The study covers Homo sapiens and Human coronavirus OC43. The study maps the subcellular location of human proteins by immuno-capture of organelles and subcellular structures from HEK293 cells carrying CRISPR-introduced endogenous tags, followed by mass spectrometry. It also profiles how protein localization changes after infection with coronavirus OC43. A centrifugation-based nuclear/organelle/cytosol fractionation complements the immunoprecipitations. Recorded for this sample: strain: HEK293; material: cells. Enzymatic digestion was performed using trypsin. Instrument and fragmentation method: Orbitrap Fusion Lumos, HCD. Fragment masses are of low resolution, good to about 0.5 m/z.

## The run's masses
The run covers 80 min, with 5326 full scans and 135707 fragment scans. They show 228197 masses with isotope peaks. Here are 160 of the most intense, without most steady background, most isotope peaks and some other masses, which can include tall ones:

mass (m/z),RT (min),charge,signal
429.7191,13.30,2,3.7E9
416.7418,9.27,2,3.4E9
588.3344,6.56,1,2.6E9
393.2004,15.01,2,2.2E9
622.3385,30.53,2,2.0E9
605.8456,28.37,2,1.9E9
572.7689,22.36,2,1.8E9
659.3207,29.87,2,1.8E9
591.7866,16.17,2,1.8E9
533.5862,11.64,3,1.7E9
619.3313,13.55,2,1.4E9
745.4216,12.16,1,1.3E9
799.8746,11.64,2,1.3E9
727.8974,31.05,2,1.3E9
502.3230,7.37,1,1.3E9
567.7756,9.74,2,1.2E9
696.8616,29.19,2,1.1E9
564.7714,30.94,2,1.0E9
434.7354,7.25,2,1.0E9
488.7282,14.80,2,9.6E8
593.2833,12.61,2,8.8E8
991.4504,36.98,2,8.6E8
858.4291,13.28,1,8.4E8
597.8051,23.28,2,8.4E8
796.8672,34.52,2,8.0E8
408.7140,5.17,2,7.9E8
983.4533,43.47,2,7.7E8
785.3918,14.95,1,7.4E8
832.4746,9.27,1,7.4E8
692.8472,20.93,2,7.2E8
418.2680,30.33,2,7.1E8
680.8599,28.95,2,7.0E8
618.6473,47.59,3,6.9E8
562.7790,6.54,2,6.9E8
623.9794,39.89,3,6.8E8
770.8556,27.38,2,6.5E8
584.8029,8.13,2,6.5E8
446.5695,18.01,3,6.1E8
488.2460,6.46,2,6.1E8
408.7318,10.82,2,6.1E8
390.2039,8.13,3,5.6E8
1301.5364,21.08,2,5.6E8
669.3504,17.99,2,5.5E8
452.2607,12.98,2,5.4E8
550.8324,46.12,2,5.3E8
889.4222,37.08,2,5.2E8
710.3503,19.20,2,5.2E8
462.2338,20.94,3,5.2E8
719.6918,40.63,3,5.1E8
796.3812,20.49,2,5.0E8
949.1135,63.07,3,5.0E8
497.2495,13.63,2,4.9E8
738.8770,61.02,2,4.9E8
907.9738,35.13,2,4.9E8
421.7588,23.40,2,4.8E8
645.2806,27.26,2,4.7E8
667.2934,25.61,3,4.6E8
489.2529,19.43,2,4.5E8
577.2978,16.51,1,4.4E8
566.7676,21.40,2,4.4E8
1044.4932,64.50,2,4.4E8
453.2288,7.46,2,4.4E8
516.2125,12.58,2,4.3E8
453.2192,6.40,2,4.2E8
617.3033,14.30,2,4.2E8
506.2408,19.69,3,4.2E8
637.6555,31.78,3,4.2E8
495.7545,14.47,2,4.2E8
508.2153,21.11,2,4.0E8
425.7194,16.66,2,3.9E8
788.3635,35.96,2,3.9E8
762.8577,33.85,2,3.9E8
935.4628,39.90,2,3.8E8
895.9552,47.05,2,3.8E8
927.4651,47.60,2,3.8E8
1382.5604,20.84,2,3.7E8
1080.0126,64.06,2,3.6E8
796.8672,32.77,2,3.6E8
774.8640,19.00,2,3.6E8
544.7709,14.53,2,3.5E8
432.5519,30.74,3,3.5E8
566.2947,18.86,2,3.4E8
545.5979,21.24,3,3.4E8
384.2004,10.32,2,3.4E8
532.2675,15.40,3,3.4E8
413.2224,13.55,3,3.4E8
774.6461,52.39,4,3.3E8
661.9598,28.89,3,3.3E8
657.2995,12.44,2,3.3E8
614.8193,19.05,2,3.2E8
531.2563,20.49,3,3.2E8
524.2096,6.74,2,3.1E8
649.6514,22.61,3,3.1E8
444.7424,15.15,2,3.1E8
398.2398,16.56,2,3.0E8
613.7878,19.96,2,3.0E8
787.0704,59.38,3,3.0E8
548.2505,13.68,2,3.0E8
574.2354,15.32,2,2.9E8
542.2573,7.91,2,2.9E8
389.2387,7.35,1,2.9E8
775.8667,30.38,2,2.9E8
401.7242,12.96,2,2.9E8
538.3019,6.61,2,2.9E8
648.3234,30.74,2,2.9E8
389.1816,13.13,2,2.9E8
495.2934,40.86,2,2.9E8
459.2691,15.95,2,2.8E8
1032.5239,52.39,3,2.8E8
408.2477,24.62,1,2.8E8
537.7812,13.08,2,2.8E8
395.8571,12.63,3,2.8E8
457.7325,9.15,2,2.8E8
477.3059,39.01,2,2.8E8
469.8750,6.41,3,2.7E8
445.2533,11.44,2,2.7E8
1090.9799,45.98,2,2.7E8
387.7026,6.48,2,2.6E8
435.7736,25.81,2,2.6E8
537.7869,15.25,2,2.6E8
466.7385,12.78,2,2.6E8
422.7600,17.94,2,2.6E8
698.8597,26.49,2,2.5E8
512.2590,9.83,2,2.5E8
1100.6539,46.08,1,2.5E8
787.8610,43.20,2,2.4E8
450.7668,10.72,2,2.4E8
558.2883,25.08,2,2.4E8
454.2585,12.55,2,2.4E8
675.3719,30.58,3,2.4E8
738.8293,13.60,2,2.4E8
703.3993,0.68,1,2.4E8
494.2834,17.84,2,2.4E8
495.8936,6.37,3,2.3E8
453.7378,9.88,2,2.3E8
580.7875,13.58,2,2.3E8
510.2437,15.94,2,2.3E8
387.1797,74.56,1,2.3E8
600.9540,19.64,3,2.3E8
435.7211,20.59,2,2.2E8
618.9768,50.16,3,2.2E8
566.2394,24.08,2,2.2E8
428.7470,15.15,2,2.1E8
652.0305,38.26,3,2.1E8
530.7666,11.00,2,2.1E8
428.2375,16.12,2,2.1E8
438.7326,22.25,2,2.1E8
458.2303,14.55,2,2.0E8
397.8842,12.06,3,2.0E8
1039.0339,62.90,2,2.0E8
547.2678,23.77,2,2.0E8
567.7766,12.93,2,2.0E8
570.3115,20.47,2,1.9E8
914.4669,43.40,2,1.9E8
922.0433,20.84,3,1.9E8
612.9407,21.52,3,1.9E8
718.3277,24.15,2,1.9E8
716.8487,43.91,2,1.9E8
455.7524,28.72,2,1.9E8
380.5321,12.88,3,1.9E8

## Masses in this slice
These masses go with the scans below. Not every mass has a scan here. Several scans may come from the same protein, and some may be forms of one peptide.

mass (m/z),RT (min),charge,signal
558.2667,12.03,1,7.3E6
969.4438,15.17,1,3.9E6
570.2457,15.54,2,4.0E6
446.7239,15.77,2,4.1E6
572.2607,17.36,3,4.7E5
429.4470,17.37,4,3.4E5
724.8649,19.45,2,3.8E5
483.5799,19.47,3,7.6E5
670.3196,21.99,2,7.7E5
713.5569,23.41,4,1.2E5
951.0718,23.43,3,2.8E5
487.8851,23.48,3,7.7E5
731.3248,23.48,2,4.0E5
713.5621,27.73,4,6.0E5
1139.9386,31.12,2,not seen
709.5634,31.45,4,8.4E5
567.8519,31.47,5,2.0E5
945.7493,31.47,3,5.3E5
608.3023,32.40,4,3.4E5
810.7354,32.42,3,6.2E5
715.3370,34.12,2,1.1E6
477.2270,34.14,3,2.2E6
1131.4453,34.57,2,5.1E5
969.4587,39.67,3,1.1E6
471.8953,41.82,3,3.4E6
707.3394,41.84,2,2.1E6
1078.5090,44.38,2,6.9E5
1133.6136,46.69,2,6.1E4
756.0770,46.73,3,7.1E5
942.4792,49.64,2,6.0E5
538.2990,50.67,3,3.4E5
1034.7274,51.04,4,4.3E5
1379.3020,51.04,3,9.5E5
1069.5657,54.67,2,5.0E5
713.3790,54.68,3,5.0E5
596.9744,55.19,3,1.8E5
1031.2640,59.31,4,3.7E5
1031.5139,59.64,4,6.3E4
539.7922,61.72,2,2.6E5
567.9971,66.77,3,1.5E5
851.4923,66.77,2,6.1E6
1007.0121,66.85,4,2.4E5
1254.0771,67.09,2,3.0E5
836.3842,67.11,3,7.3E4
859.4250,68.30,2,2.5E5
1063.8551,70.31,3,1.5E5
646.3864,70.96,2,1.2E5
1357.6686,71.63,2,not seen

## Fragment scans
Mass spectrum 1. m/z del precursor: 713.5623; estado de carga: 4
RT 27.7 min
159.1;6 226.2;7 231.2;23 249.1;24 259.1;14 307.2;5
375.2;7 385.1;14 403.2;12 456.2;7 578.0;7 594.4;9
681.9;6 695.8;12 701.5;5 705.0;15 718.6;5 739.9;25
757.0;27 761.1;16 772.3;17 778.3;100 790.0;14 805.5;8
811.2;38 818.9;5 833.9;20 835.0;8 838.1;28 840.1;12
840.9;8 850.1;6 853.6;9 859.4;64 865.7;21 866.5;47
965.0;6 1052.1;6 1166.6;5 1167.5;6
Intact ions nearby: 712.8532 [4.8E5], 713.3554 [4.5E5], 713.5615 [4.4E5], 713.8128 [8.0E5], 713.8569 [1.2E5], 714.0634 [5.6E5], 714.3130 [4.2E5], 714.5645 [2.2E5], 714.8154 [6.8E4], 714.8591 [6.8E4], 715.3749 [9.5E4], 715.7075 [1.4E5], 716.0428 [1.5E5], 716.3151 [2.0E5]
Ranked matches:
1. EFGSVDDENKPIWM(+15.99)HAEEREEC(+57.02)K - 0.99
Peak annotations:
* 159.1 = imm W
* 249.1 = a2
* 259.1 = b2-H2O
* 307.2 = y2
* 403.2 = b4-H2O
* 578.0 = y13+++
* 594.4 = y9++
* 701.5 = y16+++
* 739.9 = y17+++
* 761.1 = y11++
* 772.3 = y18-H2O+++ or y18-NH3+++
* 778.3 = y18+++
* 811.2 = y19+++
* 840.1 = y20+++
* 859.4 = y21+++
* 865.7 = y13++
* 1166.6 = y18++

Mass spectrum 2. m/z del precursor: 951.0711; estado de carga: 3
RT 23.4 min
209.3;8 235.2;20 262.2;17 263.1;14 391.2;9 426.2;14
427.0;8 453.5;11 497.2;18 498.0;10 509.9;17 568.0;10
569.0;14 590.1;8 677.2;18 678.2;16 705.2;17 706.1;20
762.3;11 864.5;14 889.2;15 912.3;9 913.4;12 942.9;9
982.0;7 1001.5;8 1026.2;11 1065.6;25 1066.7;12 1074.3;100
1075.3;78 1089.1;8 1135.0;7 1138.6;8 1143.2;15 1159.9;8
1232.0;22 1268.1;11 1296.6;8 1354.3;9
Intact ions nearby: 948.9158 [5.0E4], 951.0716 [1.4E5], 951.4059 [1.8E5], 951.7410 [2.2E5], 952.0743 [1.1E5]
Ranked matches:
1. DFYAAHPSADAANGSNEDRGEVADEDK - 0.90
Peak annotations:
* 262.2 = y2
* 391.2 = y3
* 426.2 = b3
* 497.2 = b4
* 509.9 = y9++
* 568.0 = b5
* 705.2 = b6
* 889.2 = b8 or y17++
* 982.0 = y19++
* 1001.5 = y9-NH3
* 1074.3 = y21++

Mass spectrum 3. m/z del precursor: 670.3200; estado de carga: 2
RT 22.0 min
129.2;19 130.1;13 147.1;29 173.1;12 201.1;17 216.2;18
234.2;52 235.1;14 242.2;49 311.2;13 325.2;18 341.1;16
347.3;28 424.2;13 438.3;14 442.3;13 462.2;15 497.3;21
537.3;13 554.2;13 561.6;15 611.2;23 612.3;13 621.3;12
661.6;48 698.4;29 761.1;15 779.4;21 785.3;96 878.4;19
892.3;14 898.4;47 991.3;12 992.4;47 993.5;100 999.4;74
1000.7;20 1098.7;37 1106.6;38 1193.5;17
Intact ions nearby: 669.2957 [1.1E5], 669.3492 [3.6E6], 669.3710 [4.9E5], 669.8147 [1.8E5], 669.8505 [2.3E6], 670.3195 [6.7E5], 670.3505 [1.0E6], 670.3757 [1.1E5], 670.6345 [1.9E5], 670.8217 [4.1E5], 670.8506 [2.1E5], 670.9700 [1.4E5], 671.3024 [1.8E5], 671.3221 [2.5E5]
Ranked matches:
1. GAIVTISSGSC(+57.02)C(+57.02)K - 0.99
Peak annotations:
* 129.2 = b2 or y1-H2O
* 147.1 = y1
* 242.2 = b3
* 341.1 = b4
* 424.2 = b5-H2O
* 442.3 = b5
* 537.3 = b6-H2O or y4-NH3
* 554.2 = y4
* 611.2 = y5
* 661.6 = precursor-H2O++
* 698.4 = y6
* 785.3 = y7
* 898.4 = y8
* 999.4 = y9
* 1098.7 = y10
* 1193.5 = b12

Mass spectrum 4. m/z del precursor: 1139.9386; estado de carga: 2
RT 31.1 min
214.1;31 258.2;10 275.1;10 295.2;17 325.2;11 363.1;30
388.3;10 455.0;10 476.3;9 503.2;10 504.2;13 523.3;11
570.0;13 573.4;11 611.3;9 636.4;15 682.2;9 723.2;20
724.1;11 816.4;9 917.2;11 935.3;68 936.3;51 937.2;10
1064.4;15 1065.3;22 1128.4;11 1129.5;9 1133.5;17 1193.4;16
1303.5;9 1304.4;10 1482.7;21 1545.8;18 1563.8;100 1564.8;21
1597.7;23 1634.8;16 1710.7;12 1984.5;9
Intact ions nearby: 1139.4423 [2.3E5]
Ranked matches:
1. FM(+15.99)C(+57.02)NLDC(+57.02)Q(+0.98)EEPDSC(+57.02)ISEK - 0.85
2. FM(+15.99)C(+57.02)NLDC(+57.02)QEEPDSC(+57.02)ISEK picked at isotope +1 - 0.05
Peak annotations under the best match:
* 258.2 = y2-H2O
* 295.2 = b2
* 363.1 = y3
* 455.0 = b3
* 476.3 = y4
* 636.4 = y5
* 682.2 = b5
* 723.2 = y6
* 724.1 = y6 13C
* 935.3 = y8
* 936.3 = y8 13C
* 1064.4 = y9
* 1193.4 = y10
* 1304.4 = y11-H2O
* 1482.7 = y12
* 1597.7 = y13
* 1710.7 = y14
* 1984.5 = y16

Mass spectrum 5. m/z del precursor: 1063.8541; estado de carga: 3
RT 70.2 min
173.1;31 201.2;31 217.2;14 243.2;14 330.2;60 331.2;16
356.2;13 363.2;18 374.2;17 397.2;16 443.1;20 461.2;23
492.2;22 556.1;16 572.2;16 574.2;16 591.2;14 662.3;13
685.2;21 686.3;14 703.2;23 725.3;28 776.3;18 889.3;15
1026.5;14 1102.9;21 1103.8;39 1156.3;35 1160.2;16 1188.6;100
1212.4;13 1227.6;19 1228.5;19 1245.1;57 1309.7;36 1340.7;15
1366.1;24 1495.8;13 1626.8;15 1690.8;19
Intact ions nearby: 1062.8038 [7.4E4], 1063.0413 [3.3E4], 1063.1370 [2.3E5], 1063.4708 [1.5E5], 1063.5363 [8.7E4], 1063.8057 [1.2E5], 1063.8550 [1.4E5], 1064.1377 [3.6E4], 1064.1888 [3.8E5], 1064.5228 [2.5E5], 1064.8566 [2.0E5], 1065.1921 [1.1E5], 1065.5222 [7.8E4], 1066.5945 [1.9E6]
Ranked matches:
1. SLEMLELGLSEAQVM(+15.99)MALSNHLNAVESEK - 0.55
2. SLEMLELGLSEAQVMM(+15.99)ALSNHLNAVESEK - 0.40
Positional isomers that this scan does not fully resolve.
Peak annotations under the best match:
* 173.1 = a2
* 201.2 = b2
* 330.2 = b3
* 363.2 = y3
* 443.1 = b4-H2O
* 461.2 = b4
* 492.2 = y4
* 591.2 = y5
* 662.3 = y6
* 685.2 = b6-H2O
* 703.2 = b6
* 776.3 = y7
* 1026.5 = y9
* 1102.9 = y20++
* 1227.6 = y11
* 1340.7 = y12

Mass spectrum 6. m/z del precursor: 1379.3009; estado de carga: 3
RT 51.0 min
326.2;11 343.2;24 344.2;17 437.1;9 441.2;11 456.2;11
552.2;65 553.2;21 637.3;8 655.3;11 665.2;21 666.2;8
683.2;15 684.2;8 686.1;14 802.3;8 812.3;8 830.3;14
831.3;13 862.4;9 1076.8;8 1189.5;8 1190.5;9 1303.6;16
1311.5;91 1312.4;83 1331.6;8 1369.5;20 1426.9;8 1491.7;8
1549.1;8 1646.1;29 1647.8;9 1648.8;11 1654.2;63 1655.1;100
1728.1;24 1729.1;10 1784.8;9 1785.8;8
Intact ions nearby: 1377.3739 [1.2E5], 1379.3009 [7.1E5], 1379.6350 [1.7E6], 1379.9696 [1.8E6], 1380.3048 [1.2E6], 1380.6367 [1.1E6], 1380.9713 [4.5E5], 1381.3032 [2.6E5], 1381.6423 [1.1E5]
Ranked matches:
1. EPLDDLFPNDEDDPGQGIQQQHSSAAAAAQQGGYEIPAR - 0.90
Peak annotations:
* 326.2 = y3-NH3
* 343.2 = y3
* 437.1 = b4-H2O
* 456.2 = y4
* 552.2 = b5-H2O
* 553.2 = b5-H2O 13C
* 655.3 = a6
* 665.2 = b6-H2O
* 666.2 = b6-H2O 13C
* 683.2 = b6
* 684.2 = b6 13C
* 802.3 = a7
* 812.3 = b7-H2O
* 830.3 = b7
* 862.4 = y8
* 1189.5 = y11
* 1311.5 = y26++
* 1331.6 = y13
* 1647.8 = y17
* 1654.2 = y32++
* 1784.8 = y18
* 1785.8 = y18 13C

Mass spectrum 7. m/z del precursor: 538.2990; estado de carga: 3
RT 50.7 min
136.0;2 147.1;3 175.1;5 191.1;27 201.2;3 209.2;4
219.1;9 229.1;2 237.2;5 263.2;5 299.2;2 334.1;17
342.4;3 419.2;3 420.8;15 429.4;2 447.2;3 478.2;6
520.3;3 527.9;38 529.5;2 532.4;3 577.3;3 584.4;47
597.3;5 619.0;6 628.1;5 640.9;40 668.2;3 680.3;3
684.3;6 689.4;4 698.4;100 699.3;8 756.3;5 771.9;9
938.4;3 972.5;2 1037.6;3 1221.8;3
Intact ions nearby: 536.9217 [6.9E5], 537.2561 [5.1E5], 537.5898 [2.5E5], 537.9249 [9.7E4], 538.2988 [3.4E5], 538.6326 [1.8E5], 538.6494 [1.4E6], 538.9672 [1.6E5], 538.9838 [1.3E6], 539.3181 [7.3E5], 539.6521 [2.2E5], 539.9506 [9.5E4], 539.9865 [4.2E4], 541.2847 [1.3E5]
Ranked matches:
1. HVQYLDFLHTVIK - 0.99
Peak annotations:
* 136.0 = imm Y
* 147.1 = y1
* 209.2 = a2
* 219.1 = b2-H2O
* 237.2 = b2
* 299.2 = y5++
* 429.4 = y7++
* 527.9 = b4
* 532.4 = precursor-H2O+++
* 577.3 = b9++
* 597.3 = y5
* 628.1 = b10++
* 756.3 = b6
* 972.5 = y8

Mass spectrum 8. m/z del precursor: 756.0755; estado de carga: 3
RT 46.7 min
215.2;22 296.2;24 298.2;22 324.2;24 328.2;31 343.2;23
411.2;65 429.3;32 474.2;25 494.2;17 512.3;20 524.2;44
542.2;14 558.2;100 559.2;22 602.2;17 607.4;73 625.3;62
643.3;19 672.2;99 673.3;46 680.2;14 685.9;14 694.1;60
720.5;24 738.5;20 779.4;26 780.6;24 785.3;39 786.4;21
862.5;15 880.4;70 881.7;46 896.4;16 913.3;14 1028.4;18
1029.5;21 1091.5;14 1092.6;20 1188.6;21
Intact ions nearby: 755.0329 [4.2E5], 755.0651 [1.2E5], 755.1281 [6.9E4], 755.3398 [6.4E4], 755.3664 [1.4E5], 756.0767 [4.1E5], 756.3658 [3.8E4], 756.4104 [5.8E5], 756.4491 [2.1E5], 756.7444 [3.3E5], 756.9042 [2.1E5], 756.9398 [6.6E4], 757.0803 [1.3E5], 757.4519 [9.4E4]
Ranked matches:
1. KPVILEVTPGGFDQINPATNR - 0.90
Peak annotations:
* 558.2 = y5
* 559.2 = y5 13C
* 672.2 = y6
* 673.3 = y6 13C
* 680.2 = b6
* 694.1 = y13++
* 779.4 = b7
* 785.3 = y7
* 786.4 = y7 13C
* 862.5 = b8-H2O
* 880.4 = b8
* 896.4 = y8-NH3
* 913.3 = y8
* 1028.4 = y9
* 1091.5 = b11

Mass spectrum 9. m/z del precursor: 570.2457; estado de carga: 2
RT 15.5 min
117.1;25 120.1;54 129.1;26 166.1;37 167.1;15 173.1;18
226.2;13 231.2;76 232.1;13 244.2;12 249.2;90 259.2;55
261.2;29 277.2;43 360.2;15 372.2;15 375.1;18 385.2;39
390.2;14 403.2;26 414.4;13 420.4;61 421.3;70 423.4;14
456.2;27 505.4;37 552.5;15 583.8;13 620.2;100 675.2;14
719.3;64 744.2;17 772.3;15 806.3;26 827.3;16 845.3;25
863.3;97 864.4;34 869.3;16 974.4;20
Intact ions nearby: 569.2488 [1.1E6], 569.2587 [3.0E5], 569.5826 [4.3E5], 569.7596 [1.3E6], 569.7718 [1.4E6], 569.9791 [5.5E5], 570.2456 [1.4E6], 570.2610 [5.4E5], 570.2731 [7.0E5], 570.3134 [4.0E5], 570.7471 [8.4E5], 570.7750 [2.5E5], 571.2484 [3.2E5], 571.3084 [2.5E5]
Ranked matches:
1. EFGSVDDENK - 0.99
Peak annotations:
* 120.1 = imm F
* 129.1 = y1-H2O
* 244.2 = y2-NH3
* 249.2 = a2
* 259.2 = b2-H2O
* 261.2 = y2
* 277.2 = b2
* 360.2 = y6++
* 372.2 = y3-H2O
* 390.2 = y3
* 403.2 = b4-H2O
* 421.3 = b4
* 505.4 = y4
* 620.2 = y5
* 719.3 = y6
* 806.3 = y7
* 845.3 = y8-H2O
* 863.3 = y8
* 864.4 = y8 13C

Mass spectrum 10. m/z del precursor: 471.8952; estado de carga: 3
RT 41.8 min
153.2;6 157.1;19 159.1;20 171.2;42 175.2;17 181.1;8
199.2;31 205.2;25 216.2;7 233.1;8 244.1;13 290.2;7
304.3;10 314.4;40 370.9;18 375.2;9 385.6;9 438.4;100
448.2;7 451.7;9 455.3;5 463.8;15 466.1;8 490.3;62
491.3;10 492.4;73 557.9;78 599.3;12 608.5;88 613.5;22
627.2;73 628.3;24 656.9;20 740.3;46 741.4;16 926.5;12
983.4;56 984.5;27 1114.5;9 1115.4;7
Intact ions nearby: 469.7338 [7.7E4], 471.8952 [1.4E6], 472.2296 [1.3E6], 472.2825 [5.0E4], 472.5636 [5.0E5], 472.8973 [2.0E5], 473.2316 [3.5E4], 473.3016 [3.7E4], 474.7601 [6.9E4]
Ranked matches:
1. TPTMGWLHWER - 0.99
Peak annotations:
* 157.1 = y1-H2O
* 159.1 = imm W
* 171.2 = a2
* 175.2 = y1
* 181.1 = b2-H2O
* 199.2 = b2
* 216.2 = b4++
* 304.3 = y2
* 314.4 = y4++
* 370.9 = y5++
* 438.4 = y10+++
* 463.8 = y6++
* 466.1 = precursor-H2O+++
* 490.3 = y3
* 491.3 = y3 13C
* 492.4 = y7++
* 557.9 = y8++
* 599.3 = y9-H2O++
* 608.5 = y9++
* 627.2 = y4
* 628.3 = y4 13C
* 656.9 = y10++
* 740.3 = y5
* 741.4 = y5 13C
* 926.5 = y6
* 983.4 = y7
* 984.5 = y7 13C
* 1114.5 = y8
* 1115.4 = y8 13C

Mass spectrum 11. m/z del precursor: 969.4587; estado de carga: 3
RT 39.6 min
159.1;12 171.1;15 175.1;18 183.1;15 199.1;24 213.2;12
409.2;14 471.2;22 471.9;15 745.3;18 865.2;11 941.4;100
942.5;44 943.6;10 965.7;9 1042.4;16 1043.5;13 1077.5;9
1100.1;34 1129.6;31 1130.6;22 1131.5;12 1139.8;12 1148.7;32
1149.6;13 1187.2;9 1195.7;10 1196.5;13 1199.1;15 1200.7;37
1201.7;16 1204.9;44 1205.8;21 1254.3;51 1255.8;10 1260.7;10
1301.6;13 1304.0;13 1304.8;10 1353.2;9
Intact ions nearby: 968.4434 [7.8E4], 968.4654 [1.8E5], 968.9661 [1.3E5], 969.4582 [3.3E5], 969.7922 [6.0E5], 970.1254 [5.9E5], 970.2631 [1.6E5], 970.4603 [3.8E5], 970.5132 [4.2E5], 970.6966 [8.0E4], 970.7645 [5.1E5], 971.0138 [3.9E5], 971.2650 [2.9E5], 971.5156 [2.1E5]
Ranked matches: no peptide assigned

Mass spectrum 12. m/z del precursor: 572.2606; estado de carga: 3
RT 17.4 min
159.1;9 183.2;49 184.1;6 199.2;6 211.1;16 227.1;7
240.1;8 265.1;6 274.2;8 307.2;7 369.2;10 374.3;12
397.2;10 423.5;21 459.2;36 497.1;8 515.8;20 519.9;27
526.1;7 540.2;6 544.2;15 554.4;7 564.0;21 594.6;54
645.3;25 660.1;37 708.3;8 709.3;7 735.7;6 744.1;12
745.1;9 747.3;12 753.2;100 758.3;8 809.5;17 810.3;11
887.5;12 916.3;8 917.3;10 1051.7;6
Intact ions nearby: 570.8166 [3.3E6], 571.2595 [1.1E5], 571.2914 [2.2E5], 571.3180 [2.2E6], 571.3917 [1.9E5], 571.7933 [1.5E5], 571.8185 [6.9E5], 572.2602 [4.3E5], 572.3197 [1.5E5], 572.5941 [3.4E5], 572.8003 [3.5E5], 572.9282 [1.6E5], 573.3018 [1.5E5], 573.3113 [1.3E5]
Ranked matches:
1. PIWMHAEEREEC(+57.02)K - 0.99
Peak annotations:
* 159.1 = imm W
* 183.2 = a2
* 199.2 = b3++
* 211.1 = b2
* 307.2 = y2
* 369.2 = a3 or b6++
* 397.2 = b3
* 526.1 = y8++
* 540.2 = y12+++
* 594.6 = y9++
* 660.1 = y10++
* 744.1 = y11-H2O++
* 753.2 = y11++
* 809.5 = y12++

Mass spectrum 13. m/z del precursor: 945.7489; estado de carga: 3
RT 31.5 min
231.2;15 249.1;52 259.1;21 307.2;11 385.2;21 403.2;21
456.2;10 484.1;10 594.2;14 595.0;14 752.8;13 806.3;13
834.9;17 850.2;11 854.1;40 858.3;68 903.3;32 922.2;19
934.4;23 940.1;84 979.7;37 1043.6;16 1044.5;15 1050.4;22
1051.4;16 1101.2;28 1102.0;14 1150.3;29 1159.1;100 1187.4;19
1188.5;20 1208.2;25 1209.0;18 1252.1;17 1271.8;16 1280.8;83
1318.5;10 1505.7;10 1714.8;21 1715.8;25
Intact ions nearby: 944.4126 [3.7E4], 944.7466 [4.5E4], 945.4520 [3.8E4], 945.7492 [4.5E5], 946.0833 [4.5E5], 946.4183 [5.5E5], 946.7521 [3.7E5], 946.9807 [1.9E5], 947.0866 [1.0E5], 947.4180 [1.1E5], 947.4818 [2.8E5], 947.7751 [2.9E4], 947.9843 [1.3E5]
Against scan 1, the neutral mass is about 16.00 Da lighter. The peaks in common include scan 1's y2 and y9++. Moved by the same mass, divided by the ion's charge: scan 1's y11++ to 752.8, y20+++ to 834.9, y21+++ to 854.1.
Ranked matches:
1. EFGSVDDENKPIWMHAEEREEC(+57.02)K - 0.99
Peak annotations:
* 249.1 = a2
* 259.1 = b2-H2O
* 307.2 = y2
* 403.2 = b4-H2O
* 594.2 = y9++
* 752.8 = y11++
* 834.9 = y20+++
* 850.2 = y6
* 854.1 = y21+++
* 858.3 = y13++
* 922.2 = y14++
* 940.1 = precursor-H2O+++
* 1043.6 = y16++
* 1050.4 = y8
* 1051.4 = y8 13C
* 1101.2 = y17++
* 1187.4 = y9
* 1208.2 = y19++
* 1318.5 = y10
* 1714.8 = y13
* 1715.8 = y13 13C

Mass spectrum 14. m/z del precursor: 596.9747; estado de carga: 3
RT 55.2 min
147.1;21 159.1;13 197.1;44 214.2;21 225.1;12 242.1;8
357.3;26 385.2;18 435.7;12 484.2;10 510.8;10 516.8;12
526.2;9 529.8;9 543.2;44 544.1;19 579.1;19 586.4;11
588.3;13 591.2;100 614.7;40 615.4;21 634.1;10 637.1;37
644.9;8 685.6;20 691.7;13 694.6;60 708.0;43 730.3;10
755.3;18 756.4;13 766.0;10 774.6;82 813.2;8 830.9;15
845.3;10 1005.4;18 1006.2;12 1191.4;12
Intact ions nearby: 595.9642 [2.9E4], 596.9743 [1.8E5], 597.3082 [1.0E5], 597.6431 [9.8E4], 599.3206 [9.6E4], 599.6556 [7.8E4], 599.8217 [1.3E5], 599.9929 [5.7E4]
Ranked matches:
1. QLC(+57.02)DTLRFPDWPIK - 0.99
Peak annotations:
* 147.1 = y1
* 159.1 = imm W
* 214.2 = a2
* 225.1 = b2-NH3
* 242.1 = b2 or y2-H2O
* 357.3 = y3
* 385.2 = b3-NH3 or y9-H2O+++
* 516.8 = y12+++
* 526.2 = y4-NH3
* 529.8 = y8++
* 543.2 = y4
* 544.1 = y4 13C
* 586.4 = y9++
* 591.2 = precursor-H2O+++
* 614.7 = b10-H2O++
* 637.1 = y10++
* 694.6 = y11++
* 708.0 = b11-H2O++
* 755.3 = y6
* 774.6 = y12++
* 830.9 = y13++

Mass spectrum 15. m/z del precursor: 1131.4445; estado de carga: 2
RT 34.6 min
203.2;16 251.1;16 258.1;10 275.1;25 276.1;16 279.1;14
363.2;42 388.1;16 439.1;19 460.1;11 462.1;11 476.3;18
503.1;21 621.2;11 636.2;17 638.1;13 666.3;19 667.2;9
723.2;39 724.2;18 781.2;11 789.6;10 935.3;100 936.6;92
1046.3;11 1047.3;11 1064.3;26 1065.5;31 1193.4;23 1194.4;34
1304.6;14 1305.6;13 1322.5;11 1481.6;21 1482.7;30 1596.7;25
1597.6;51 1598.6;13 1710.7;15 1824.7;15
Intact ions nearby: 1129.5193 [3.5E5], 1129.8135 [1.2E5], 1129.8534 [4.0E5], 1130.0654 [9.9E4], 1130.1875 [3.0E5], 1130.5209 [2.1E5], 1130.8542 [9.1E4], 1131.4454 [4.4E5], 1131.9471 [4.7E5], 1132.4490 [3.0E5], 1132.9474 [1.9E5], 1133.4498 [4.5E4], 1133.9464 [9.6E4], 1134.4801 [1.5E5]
Compared with scan 4, this peptide measures about 16.99 Da lighter. Shared peaks include that scan's y3, y4, y5, y6, y8, y9 and y10.
Ranked matches:
1. FMC(+57.02)NLDC(+57.02)QEEPDSC(+57.02)ISEK - 0.99
Peak annotations:
* 251.1 = a2
* 258.1 = y2-H2O
* 276.1 = y2
* 279.1 = b2
* 363.2 = y3
* 439.1 = b3
* 476.3 = y4
* 636.2 = y5
* 666.3 = b5
* 667.2 = b5 13C
* 723.2 = y6
* 724.2 = y6 13C
* 781.2 = b6
* 935.3 = y8
* 1046.3 = y9-H2O
* 1064.3 = y9
* 1193.4 = y10
* 1304.6 = y11-NH3
* 1305.6 = y11-NH3 13C
* 1481.6 = y12
* 1596.7 = y13

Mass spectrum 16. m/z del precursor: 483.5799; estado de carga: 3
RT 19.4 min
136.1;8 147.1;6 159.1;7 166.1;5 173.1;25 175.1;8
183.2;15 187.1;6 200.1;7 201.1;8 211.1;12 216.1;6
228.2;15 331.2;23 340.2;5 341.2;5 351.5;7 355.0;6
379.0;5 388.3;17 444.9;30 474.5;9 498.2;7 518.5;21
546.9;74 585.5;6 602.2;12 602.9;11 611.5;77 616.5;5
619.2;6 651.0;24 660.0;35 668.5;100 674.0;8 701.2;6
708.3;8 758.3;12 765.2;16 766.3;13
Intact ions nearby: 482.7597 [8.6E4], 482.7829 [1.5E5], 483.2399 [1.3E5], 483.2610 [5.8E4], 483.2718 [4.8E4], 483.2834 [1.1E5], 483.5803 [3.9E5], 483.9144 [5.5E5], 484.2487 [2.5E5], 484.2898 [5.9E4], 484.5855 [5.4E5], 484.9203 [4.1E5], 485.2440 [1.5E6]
Ranked matches:
1. LNEGFISQNDRR - 0.98
Peak annotations:
* 166.1 = y2++
* 175.1 = y1
* 200.1 = a2
* 211.1 = b2-NH3
* 228.2 = b2
* 331.2 = y2
* 388.3 = y6++
* 444.9 = y7++
* 518.5 = y8++
* 546.9 = y9++
* 602.2 = y10-H2O++
* 611.5 = y10++
* 668.5 = y11++
* 758.3 = y6-NH3

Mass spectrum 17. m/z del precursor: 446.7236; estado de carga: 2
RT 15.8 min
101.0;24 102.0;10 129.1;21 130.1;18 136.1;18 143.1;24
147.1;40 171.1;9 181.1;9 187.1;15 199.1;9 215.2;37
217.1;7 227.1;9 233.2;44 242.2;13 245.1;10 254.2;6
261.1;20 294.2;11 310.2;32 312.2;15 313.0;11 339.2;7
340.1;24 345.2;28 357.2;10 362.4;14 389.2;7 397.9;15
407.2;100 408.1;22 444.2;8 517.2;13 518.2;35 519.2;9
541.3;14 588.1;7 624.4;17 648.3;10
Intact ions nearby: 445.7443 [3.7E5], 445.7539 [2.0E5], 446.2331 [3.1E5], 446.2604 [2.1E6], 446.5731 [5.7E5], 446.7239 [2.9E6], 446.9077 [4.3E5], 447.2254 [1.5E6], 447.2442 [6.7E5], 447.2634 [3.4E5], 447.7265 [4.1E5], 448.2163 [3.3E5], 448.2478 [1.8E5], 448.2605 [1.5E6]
Ranked matches:
1. EDLQPYK - 0.95
Peak annotations:
* 129.1 = y1-H2O
* 136.1 = imm Y
* 147.1 = y1
* 217.1 = a2
* 227.1 = b2-H2O
* 245.1 = b2
* 310.2 = y2
* 340.1 = b3-H2O
* 389.2 = y3-H2O
* 407.2 = y3
* 408.1 = y3 13C
* 648.3 = y5

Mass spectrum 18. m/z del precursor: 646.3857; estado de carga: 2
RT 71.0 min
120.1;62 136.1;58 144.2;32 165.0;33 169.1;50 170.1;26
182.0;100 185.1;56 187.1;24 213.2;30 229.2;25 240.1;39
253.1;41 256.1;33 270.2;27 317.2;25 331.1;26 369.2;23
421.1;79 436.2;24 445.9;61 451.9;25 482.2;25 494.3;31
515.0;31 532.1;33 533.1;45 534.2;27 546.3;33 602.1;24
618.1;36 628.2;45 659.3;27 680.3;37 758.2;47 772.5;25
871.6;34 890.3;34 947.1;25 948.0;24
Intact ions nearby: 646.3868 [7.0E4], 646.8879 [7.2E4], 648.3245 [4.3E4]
Ranked matches:
1. LVGLVYILPAAY - 0.98
Peak annotations:
* 136.1 = imm Y
* 182.0 = y1
* 185.1 = a2
* 213.2 = b2
* 253.1 = y2
* 270.2 = b3
* 421.1 = y4
* 482.2 = b5
* 758.2 = b7
* 871.6 = b8

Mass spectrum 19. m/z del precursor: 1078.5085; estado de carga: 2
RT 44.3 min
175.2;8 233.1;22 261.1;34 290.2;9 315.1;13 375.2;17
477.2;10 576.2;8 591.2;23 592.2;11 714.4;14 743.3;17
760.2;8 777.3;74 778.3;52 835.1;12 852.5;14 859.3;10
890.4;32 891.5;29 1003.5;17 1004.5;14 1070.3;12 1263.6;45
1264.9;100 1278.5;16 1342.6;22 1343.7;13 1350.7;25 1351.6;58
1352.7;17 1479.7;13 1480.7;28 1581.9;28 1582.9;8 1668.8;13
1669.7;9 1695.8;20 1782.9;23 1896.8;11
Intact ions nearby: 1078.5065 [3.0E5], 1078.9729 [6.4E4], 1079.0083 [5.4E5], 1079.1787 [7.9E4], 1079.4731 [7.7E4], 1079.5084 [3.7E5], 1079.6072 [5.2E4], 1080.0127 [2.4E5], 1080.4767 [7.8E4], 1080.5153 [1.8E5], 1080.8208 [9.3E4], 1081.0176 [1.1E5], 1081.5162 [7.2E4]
Ranked matches:
1. M(+15.99)LNSNTESPYLIWNNSTR - 0.99
Peak annotations:
* 175.2 = y1
* 233.1 = a2
* 261.1 = b2
* 375.2 = b3
* 477.2 = y4
* 576.2 = b5
* 591.2 = y5
* 592.2 = y5 13C
* 760.2 = y6-NH3
* 777.3 = y6
* 890.4 = y7
* 1003.5 = y8
* 1070.3 = precursor-NH3++
* 1263.6 = y10
* 1350.7 = y11
* 1351.6 = a12
* 1479.7 = y12

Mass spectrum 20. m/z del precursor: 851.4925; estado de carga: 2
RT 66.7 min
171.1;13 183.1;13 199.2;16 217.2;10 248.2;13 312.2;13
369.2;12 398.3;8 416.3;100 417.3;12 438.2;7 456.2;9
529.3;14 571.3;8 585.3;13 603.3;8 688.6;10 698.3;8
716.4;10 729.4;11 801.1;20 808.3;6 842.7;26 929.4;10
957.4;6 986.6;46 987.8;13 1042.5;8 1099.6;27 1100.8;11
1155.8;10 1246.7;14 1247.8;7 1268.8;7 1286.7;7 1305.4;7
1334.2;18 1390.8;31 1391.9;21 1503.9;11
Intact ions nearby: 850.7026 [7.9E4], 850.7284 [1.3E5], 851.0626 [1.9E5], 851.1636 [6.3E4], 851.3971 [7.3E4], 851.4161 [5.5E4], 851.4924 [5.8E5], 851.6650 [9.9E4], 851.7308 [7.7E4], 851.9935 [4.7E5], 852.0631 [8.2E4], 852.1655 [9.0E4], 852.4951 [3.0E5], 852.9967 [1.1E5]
Ranked matches:
1. TPIGSFLGSLSLLPATK - 0.99
Peak annotations:
* 171.1 = a2
* 199.2 = b2
* 248.2 = y2
* 312.2 = b3
* 369.2 = b4
* 398.3 = y4-H2O
* 416.3 = y4
* 417.3 = y4 13C
* 438.2 = b5-H2O
* 456.2 = b5
* 529.3 = y5
* 585.3 = b6-H2O
* 603.3 = b6
* 698.3 = b7-H2O
* 716.4 = b7
* 729.4 = y7
* 801.1 = y16++
* 929.4 = y9
* 986.6 = y10
* 987.8 = y10 13C
* 1042.5 = b11-H2O
* 1099.6 = y11
* 1100.8 = y11 13C
* 1246.7 = y12
* 1247.8 = y12 13C
* 1268.8 = b13-H2O
* 1286.7 = b13
* 1390.8 = y14
* 1391.9 = y14 13C
* 1503.9 = y15

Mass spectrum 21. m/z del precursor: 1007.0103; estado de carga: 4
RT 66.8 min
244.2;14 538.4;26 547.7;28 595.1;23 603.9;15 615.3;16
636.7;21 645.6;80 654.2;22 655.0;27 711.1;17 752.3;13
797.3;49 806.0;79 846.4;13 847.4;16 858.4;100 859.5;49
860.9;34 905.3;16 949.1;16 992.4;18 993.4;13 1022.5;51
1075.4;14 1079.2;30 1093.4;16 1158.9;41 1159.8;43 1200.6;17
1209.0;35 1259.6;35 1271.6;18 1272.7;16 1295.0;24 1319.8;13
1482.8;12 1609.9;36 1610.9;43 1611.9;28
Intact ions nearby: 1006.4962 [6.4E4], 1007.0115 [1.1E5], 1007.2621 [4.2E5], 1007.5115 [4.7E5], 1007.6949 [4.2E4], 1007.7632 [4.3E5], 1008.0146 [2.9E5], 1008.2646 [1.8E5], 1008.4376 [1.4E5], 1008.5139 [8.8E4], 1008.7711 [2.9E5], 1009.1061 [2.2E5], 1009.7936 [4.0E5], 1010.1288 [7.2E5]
Ranked matches:
1. NNPHGETLETLTMATVC(+57.02)LFSAQPQLADQVPPLGHLPK - 0.90
Peak annotations:
* 244.2 = y2
* 547.7 = b10++
* 603.9 = b11++
* 636.7 = y12++
* 654.2 = b12++
* 806.0 = b15++ or y22+++
* 846.4 = b8-NH3 or b16-H2O++
* 858.4 = y8
* 859.5 = y8 13C
* 905.3 = y17++
* 992.4 = b9
* 993.4 = b9 13C
* 1022.5 = y19++
* 1075.4 = b10-H2O
* 1093.4 = b10
* 1158.9 = y21++
* 1200.6 = y11
* 1209.0 = b22++
* 1271.6 = y12
* 1272.7 = y12 13C
* 1609.9 = y15
* 1610.9 = b15
* 1611.9 = b15 13C

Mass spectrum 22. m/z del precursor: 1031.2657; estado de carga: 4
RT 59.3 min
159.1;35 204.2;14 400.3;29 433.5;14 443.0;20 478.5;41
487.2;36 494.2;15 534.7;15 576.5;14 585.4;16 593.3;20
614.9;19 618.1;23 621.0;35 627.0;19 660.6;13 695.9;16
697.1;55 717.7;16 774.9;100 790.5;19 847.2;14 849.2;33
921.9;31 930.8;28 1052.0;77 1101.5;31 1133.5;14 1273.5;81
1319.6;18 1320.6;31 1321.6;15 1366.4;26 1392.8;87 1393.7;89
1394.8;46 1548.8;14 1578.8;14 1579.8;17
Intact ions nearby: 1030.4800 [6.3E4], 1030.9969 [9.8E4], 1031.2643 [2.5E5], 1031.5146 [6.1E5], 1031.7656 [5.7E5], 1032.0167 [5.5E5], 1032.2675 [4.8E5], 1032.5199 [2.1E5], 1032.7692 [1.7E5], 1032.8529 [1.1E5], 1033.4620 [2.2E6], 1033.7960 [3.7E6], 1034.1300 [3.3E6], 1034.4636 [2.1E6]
Ranked matches:
1. RVFSVGTHAITTYNPNTLEVTNQWPYGDIC(+57.02)SISPVGK - 0.90
Peak annotations:
* 159.1 = imm W
* 204.2 = y2
* 400.3 = y4
* 443.0 = b8++
* 478.5 = b9++
* 487.2 = y5
* 534.7 = b10++
* 576.5 = b11-H2O++
* 585.4 = b11++
* 627.0 = b12-H2O++
* 697.1 = y13++
* 717.7 = b13++
* 774.9 = b14++
* 847.2 = y8
* 849.2 = b23+++
* 930.8 = b17++
* 1052.0 = b19++
* 1101.5 = b20++
* 1392.8 = y13
* 1393.7 = y13 13C
* 1578.8 = y14

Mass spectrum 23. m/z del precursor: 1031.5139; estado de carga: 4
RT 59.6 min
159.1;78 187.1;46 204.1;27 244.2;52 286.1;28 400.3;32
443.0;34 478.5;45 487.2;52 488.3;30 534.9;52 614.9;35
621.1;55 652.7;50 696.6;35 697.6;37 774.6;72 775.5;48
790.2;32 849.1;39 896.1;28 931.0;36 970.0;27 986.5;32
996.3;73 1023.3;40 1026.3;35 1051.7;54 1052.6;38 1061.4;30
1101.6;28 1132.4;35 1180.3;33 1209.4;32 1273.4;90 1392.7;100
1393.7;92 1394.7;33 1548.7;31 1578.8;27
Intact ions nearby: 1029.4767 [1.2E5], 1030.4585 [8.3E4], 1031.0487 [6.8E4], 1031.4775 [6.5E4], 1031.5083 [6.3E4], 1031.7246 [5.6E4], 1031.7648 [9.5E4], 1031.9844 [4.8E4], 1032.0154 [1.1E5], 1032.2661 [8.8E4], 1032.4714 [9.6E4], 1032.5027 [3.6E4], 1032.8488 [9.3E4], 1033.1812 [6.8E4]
Relative to scan 22, this peptide measures about 0.99 Da heavier. The peaks in common include scan 22's b17++, b20++, b23+++, y2, y4, y5, y13 and y14.
Ranked matches:
1. RVFSVGTHAITTYN(+0.98)PNTLEVTNQWPYGDIC(+57.02)SISPVGK - 0.60
2. RVFSVGTHAITTYNPN(+0.98)TLEVTNQWPYGDIC(+57.02)SISPVGK - 0.15
3. none of these - 0.25
Positional isomers that this scan does not fully resolve.
Peak annotations under the best match:
* 159.1 = imm W
* 204.1 = y2
* 244.2 = y5++
* 286.1 = y3-NH3
* 400.3 = y4
* 443.0 = b8++
* 478.5 = b9++
* 487.2 = y5
* 534.9 = b10++
* 849.1 = b23+++
* 931.0 = b17++
* 1101.6 = b20++
* 1132.4 = y11
* 1209.4 = b22++
* 1273.4 = b23++
* 1392.7 = y13
* 1393.7 = y13 13C
* 1548.7 = b14
* 1578.8 = y14

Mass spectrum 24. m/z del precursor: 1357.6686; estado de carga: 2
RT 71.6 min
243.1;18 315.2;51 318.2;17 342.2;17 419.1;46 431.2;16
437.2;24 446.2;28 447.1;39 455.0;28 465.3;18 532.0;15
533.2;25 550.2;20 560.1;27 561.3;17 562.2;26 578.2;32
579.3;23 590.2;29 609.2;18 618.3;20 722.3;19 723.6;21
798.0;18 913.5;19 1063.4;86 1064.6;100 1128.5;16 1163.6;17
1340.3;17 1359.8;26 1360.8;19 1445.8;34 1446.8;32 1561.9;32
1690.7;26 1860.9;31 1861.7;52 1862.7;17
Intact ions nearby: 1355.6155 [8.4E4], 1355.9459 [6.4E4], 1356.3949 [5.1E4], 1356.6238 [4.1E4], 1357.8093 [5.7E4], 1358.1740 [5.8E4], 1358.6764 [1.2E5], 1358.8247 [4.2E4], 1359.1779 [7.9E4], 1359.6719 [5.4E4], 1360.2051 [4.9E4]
Ranked matches:
1. EMGFIIYGNEDSPVVPLMLYMPAK - 0.90
Peak annotations:
* 243.1 = b2-H2O
* 315.2 = y3
* 318.2 = b3
* 437.2 = a4
* 446.2 = y4
* 447.1 = b4-H2O
* 465.3 = b4
* 550.2 = a5
* 560.1 = b5-H2O
* 578.2 = b5
* 609.2 = y5
* 722.3 = y6
* 723.6 = y13++
* 1063.4 = y9
* 1445.8 = y13
* 1446.8 = y13 13C
* 1860.9 = y17
* 1861.7 = b17
* 1862.7 = b17 13C

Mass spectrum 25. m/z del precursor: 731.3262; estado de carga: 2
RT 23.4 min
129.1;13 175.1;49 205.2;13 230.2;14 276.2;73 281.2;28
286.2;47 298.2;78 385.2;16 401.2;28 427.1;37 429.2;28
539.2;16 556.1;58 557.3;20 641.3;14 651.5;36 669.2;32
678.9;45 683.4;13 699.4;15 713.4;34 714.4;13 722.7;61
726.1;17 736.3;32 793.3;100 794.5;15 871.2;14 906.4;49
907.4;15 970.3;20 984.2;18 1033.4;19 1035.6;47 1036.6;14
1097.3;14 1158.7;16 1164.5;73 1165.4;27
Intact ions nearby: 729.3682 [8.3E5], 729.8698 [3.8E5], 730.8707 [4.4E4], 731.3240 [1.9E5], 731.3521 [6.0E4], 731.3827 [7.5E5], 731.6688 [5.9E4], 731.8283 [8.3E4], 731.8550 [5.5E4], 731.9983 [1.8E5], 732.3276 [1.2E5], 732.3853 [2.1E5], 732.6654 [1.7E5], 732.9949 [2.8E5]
Ranked matches:
1. C(+57.02)HEEIGPFTDTR - 0.99
Peak annotations:
* 175.1 = y1
* 276.2 = y2
* 298.2 = b2
* 427.1 = b3
* 539.2 = b4-NH3
* 556.1 = b4
* 557.3 = b4 13C
* 641.3 = a5
* 651.5 = y11++
* 669.2 = b5
* 722.7 = precursor-H2O++
* 726.1 = b6
* 736.3 = y6
* 793.3 = y7
* 794.5 = y7 13C
* 906.4 = y8
* 907.4 = y8 13C
* 970.3 = b8
* 1035.6 = y9
* 1036.6 = y9 13C
* 1164.5 = y10
* 1165.4 = y10 13C

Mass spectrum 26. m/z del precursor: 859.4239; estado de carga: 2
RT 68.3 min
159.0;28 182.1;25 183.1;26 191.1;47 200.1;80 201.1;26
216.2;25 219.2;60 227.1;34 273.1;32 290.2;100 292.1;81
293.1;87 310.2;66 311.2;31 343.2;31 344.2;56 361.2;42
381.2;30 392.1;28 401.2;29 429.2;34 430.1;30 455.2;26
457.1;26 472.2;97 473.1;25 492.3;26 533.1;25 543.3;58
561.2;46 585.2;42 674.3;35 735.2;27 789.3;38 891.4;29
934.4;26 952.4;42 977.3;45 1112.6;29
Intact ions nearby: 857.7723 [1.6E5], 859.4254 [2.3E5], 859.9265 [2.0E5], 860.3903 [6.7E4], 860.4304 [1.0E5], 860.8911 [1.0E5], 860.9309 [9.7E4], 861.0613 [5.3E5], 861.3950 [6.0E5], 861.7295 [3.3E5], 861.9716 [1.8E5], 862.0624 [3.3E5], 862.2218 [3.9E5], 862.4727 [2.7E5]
Ranked matches:
1. AFAASLLDYIGSQAQY - 0.99
Peak annotations:
* 182.1 = y1
* 191.1 = a2
* 219.2 = b2
* 290.2 = b3
* 292.1 = y2-H2O
* 310.2 = y2
* 343.2 = b4-H2O
* 361.2 = b4
* 381.2 = y3
* 492.3 = y4-NH3
* 533.1 = a6
* 543.3 = b6-H2O
* 561.2 = b6
* 674.3 = b7
* 789.3 = b8
* 934.4 = b9-H2O
* 952.4 = b9

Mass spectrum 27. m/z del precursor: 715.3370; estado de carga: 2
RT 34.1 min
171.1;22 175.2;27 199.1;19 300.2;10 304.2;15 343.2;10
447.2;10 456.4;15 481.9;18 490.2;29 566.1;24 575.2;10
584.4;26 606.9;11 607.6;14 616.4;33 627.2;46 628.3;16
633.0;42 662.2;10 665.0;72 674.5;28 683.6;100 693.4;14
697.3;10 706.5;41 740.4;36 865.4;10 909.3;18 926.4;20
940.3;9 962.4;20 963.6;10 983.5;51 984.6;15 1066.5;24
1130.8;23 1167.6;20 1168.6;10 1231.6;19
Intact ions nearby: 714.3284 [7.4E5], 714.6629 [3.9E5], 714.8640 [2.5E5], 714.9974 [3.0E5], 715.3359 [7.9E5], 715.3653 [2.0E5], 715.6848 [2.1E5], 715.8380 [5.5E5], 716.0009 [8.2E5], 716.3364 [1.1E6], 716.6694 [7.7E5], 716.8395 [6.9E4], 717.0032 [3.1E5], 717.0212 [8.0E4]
Compared with scan 10, the neutral mass is about 16.00 Da heavier. Shared peaks include scan 10's b2, y1, y2, y3, y4, y5, y6 and y7. Shifted by that mass, divided by the ion's charge: that scan's y8 to 1130.8, y8++ to 566.1, y9++ to 616.4, y10++ to 665.0.
Ranked matches:
1. TPTM(+15.99)GWLHWER - 0.99
Peak annotations:
* 171.1 = a2
* 175.2 = y1
* 199.1 = b2
* 300.2 = b3
* 304.2 = y2
* 447.2 = b4
* 490.2 = y3
* 566.1 = y8++
* 616.4 = y9++
* 627.2 = y4
* 628.3 = y4 13C
* 665.0 = y10++
* 706.5 = precursor-H2O++
* 740.4 = y5
* 926.4 = y6
* 940.3 = b8
* 983.5 = y7
* 984.6 = y7 13C
* 1130.8 = y8
* 1231.6 = y9

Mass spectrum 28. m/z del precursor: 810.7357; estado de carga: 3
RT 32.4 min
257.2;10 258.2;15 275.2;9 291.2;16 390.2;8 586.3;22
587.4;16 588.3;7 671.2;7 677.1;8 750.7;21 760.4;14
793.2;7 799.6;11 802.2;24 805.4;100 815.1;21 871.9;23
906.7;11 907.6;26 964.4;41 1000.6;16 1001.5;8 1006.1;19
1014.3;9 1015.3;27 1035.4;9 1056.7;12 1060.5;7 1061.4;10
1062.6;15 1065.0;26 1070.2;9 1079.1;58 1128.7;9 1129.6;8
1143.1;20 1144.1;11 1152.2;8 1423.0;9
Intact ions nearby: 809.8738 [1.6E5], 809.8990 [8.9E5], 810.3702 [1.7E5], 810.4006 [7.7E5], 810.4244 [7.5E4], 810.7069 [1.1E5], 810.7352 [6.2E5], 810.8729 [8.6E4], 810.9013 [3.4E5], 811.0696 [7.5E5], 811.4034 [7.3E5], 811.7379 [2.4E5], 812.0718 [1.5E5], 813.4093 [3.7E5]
Ranked matches:
1. RLC(+57.02)QENQWLRDELANTQQK - 0.90
Peak annotations:
* 257.2 = y2-H2O
* 258.2 = y2-NH3
* 275.2 = y2
* 750.7 = b11++
* 815.1 = b12++
* 871.9 = b13++
* 964.4 = b15++
* 1014.3 = b16++
* 1128.7 = y18-H2O++

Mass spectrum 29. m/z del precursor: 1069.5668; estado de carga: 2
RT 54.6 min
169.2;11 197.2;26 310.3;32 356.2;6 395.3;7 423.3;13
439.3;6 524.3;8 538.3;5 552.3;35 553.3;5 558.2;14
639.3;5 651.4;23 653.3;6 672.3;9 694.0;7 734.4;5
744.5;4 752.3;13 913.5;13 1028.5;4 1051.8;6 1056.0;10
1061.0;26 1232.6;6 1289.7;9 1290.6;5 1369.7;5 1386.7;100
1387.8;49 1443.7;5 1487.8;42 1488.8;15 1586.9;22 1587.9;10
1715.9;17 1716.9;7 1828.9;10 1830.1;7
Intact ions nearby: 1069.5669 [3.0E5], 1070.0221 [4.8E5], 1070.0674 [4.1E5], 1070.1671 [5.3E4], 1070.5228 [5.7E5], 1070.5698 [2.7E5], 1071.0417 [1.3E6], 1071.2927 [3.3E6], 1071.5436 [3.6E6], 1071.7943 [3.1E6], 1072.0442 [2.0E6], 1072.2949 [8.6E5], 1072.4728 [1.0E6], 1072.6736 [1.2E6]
Compared with scan 8, this peptide measures about 128.09 Da lighter. Shared peaks include scan 8's y5, y6, y8, y9 and y13++. Shifted by that mass: that scan's b6 to 552.3 (b5 here), b7 to 651.4 (b6 here), b8 to 752.3 (b7 here).
Ranked matches:
1. PVILEVTPGGFDQINPATNR - 0.99
Peak annotations:
* 169.2 = a2
* 197.2 = b2
* 310.3 = b3
* 395.3 = a4
* 423.3 = b4
* 524.3 = a5
* 552.3 = b5
* 553.3 = b5 13C
* 558.2 = y5
* 651.4 = b6
* 672.3 = y6
* 694.0 = y13++
* 734.4 = b7-H2O
* 744.5 = y14++
* 752.3 = b7
* 913.5 = y8
* 1028.5 = y9
* 1232.6 = y11
* 1289.7 = y12
* 1290.6 = y12 13C
* 1369.7 = y13-NH3
* 1386.7 = y13
* 1387.8 = y13 13C
* 1487.8 = y14
* 1488.8 = y14 13C
* 1586.9 = y15
* 1587.9 = y15 13C
* 1715.9 = y16
* 1716.9 = y16 13C
* 1828.9 = y17
* 1830.1 = y17 13C

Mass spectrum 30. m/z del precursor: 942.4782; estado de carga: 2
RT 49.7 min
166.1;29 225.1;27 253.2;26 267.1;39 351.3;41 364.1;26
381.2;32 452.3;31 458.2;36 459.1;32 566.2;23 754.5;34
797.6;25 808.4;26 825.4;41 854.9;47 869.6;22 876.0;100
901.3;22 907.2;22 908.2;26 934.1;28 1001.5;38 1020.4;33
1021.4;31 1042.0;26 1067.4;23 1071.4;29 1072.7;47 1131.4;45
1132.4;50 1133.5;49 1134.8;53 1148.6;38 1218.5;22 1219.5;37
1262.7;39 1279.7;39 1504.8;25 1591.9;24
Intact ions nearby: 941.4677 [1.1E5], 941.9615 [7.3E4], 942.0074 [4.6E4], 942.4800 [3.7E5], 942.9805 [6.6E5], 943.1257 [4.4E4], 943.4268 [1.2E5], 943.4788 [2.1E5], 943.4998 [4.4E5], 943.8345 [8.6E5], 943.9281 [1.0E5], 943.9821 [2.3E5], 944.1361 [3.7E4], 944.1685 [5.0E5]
Ranked matches:
1. SHINPTGTVLLQLENTM(+15.99) - 0.99
Peak annotations:
* 166.1 = y1
* 225.1 = b2
* 267.1 = y2
* 364.1 = y3-NH3
* 381.2 = y3
* 452.3 = b4
* 808.4 = b8
* 907.2 = b9
* 1020.4 = b10

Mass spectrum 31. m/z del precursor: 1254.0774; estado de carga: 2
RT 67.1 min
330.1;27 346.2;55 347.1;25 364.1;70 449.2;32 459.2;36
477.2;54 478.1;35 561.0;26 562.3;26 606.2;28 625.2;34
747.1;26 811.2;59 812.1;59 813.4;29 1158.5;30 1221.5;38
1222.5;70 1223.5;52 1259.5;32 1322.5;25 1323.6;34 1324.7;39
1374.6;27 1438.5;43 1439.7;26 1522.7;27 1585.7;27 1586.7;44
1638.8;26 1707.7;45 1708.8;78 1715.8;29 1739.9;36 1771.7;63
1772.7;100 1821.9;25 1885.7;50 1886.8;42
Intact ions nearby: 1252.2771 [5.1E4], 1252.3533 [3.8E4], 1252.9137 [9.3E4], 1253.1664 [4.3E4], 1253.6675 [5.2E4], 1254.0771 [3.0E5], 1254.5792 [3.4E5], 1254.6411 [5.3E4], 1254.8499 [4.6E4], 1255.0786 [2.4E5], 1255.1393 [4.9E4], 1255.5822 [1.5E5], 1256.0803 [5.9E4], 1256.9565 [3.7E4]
Ranked matches:
1. FSEIFLGEFDTPEAIWSSEM(+15.99)R - 0.90
Peak annotations:
* 346.2 = b3-H2O
* 364.1 = b3
* 449.2 = a4
* 459.2 = b4-H2O
* 477.2 = b4
* 606.2 = b5-H2O
* 625.2 = y5
* 811.2 = y6
* 1221.5 = y10
* 1322.5 = y11

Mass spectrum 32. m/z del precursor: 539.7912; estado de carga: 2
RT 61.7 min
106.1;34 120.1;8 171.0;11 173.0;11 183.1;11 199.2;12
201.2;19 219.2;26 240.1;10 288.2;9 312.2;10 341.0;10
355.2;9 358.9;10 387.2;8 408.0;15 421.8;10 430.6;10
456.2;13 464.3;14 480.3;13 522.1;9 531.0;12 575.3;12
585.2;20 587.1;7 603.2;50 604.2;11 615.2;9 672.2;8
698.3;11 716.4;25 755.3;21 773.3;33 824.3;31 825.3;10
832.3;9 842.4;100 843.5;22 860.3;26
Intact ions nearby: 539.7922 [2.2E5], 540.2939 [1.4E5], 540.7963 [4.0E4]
Relative to scan 20, the neutral mass is about 623.40 Da lighter. Recurring here: scan 20's b2, b3, b5, b6 and b7. Shifted by that mass: that scan's y7 to 106.1 (y1 here).
Ranked matches:
1. TPIGSFLGSLS - 0.99
Peak annotations:
* 106.1 = y1
* 120.1 = imm F
* 171.0 = a2
* 199.2 = b2
* 201.2 = y2-H2O
* 219.2 = y2
* 288.2 = y3-H2O
* 312.2 = b3
* 456.2 = b5
* 531.0 = precursor-H2O++
* 585.2 = b6-H2O
* 603.2 = b6
* 604.2 = b6 13C
* 698.3 = b7-H2O
* 716.4 = b7
* 755.3 = b8-H2O
* 773.3 = b8
* 842.4 = b9-H2O
* 843.5 = b9-H2O 13C
* 860.3 = b9

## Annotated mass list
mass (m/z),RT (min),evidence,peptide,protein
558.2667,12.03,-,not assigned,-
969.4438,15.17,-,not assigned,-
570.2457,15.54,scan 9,EFGSVDDENK,KLC1
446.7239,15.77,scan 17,EDLQPYK,DNAJC13
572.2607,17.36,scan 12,PIWMHAEEREEC(+57.02)K,KLC1
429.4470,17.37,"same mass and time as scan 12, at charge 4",PIWMHAEEREEC(+57.02)K,KLC1
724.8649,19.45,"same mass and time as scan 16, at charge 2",LNEGFISQNDRR,ITPR3
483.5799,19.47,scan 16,LNEGFISQNDRR,ITPR3
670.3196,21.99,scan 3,GAIVTISSGSC(+57.02)C(+57.02)K,HSDL1
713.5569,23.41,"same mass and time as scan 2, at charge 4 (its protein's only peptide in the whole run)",DFYAAHPSADAANGSNEDRGEVADEDK,BMI1 (rests on one peptide)
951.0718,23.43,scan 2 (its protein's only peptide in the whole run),DFYAAHPSADAANGSNEDRGEVADEDK,BMI1 (rests on one peptide)
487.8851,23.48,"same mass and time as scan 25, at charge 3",C(+57.02)HEEIGPFTDTR,DNAJC13
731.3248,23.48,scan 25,C(+57.02)HEEIGPFTDTR,DNAJC13
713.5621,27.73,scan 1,EFGSVDDENKPIWM(+15.99)HAEEREEC(+57.02)K,KLC1
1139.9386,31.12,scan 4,FM(+15.99)C(+57.02)NLDC(+57.02)Q(+0.98)EEPDSC(+57.02)ISEK (modification uncertain),GLA
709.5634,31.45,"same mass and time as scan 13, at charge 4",EFGSVDDENKPIWMHAEEREEC(+57.02)K,KLC1
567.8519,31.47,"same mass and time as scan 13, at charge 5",EFGSVDDENKPIWMHAEEREEC(+57.02)K,KLC1
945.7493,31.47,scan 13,EFGSVDDENKPIWMHAEEREEC(+57.02)K,KLC1
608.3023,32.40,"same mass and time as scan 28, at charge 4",RLC(+57.02)QENQWLRDELANTQQK,KLC1
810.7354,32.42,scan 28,RLC(+57.02)QENQWLRDELANTQQK,KLC1
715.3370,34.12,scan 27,TPTM(+15.99)GWLHWER,GLA
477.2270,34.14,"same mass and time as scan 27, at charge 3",TPTM(+15.99)GWLHWER,GLA
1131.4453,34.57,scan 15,FMC(+57.02)NLDC(+57.02)QEEPDSC(+57.02)ISEK,GLA
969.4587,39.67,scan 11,not assigned,-
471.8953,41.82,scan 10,TPTMGWLHWER,GLA
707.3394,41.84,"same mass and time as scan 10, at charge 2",TPTMGWLHWER,GLA
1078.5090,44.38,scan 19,M(+15.99)LNSNTESPYLIWNNSTR,DNAJC13
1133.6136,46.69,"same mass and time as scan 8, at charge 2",KPVILEVTPGGFDQINPATNR,DNAJC13
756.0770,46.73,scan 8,KPVILEVTPGGFDQINPATNR,DNAJC13
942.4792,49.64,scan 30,SHINPTGTVLLQLENTM(+15.99),GLA
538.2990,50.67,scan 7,HVQYLDFLHTVIK,ITPR3
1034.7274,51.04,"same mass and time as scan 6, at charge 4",EPLDDLFPNDEDDPGQGIQQQHSSAAAAAQQGGYEIPAR,KLC1
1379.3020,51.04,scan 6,EPLDDLFPNDEDDPGQGIQQQHSSAAAAAQQGGYEIPAR,KLC1
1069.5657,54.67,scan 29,PVILEVTPGGFDQINPATNR,DNAJC13
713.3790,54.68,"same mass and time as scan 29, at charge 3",PVILEVTPGGFDQINPATNR,DNAJC13
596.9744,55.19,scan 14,QLC(+57.02)DTLRFPDWPIK,DNAJC13
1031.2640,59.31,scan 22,RVFSVGTHAITTYNPNTLEVTNQWPYGDIC(+57.02)SISPVGK,DNAJC13
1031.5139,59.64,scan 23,RVFSVGTHAITTYN(+0.98)PNTLEVTNQWPYGDIC(+57.02)SISPVGK (uncertain),"DNAJC13, if the peptide is right"
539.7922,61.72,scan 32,TPIGSFLGSLS,ACAT1
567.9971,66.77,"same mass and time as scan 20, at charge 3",TPIGSFLGSLSLLPATK,ACAT1
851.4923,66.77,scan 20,TPIGSFLGSLSLLPATK,ACAT1
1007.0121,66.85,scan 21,NNPHGETLETLTMATVC(+57.02)LFSAQPQLADQVPPLGHLPK,DNAJC13
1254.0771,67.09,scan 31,FSEIFLGEFDTPEAIWSSEM(+15.99)R,DNAJC13
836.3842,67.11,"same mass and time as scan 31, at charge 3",FSEIFLGEFDTPEAIWSSEM(+15.99)R,DNAJC13
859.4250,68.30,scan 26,AFAASLLDYIGSQAQY,DNAJC13
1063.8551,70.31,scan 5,SLEMLELGLSEAQVM(+15.99)MALSNHLNAVESEK (site uncertain),KLC1
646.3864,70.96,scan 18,LVGLVYILPAAY,COX15
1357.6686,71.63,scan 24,EMGFIIYGNEDSPVVPLMLYMPAK,SPTLC2

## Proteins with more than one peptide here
- Scans 1, 5, 6, 9, 12, 13 and 28: 6 peptides of Kinesin light chain 1 (KLC1, Q07866). These scans cover residues 75-103, 112-130, 174-212 and 415-437 of its 573 residues.
- Scans 4, 10, 15, 27 and 30: 3 peptides of Alpha-galactosidase A (GLA, P06280). These scans cover residues 39-67 and 405-421 of its 429 residues.
- Scans 7 and 16: 2 peptides of Inositol 1,4,5-trisphosphate-gated calcium channel ITPR3 (ITPR3, Q14573). These scans cover residues 459-470 and 1296-1308 of its 2671 residues.
- Scans 8, 14, 17, 19, 21, 22, 25, 26, 29 and 31: 10 peptides of DnaJ homolog subfamily C member 13 (DNAJC13, O75165). These scans cover residues 26-62, 126-146, 884-895, 1188-1208, 1260-1273, 1385-1391, 1632-1649, 1709-1724 and 2017-2053 of its 2243 residues. Scan 23 may belong here too.
- Scans 20 and 32: 2 peptides of Acetyl-CoA acetyltransferase, mitochondrial (ACAT1, P24752). These scans cover residues 50-66 of its 427 residues.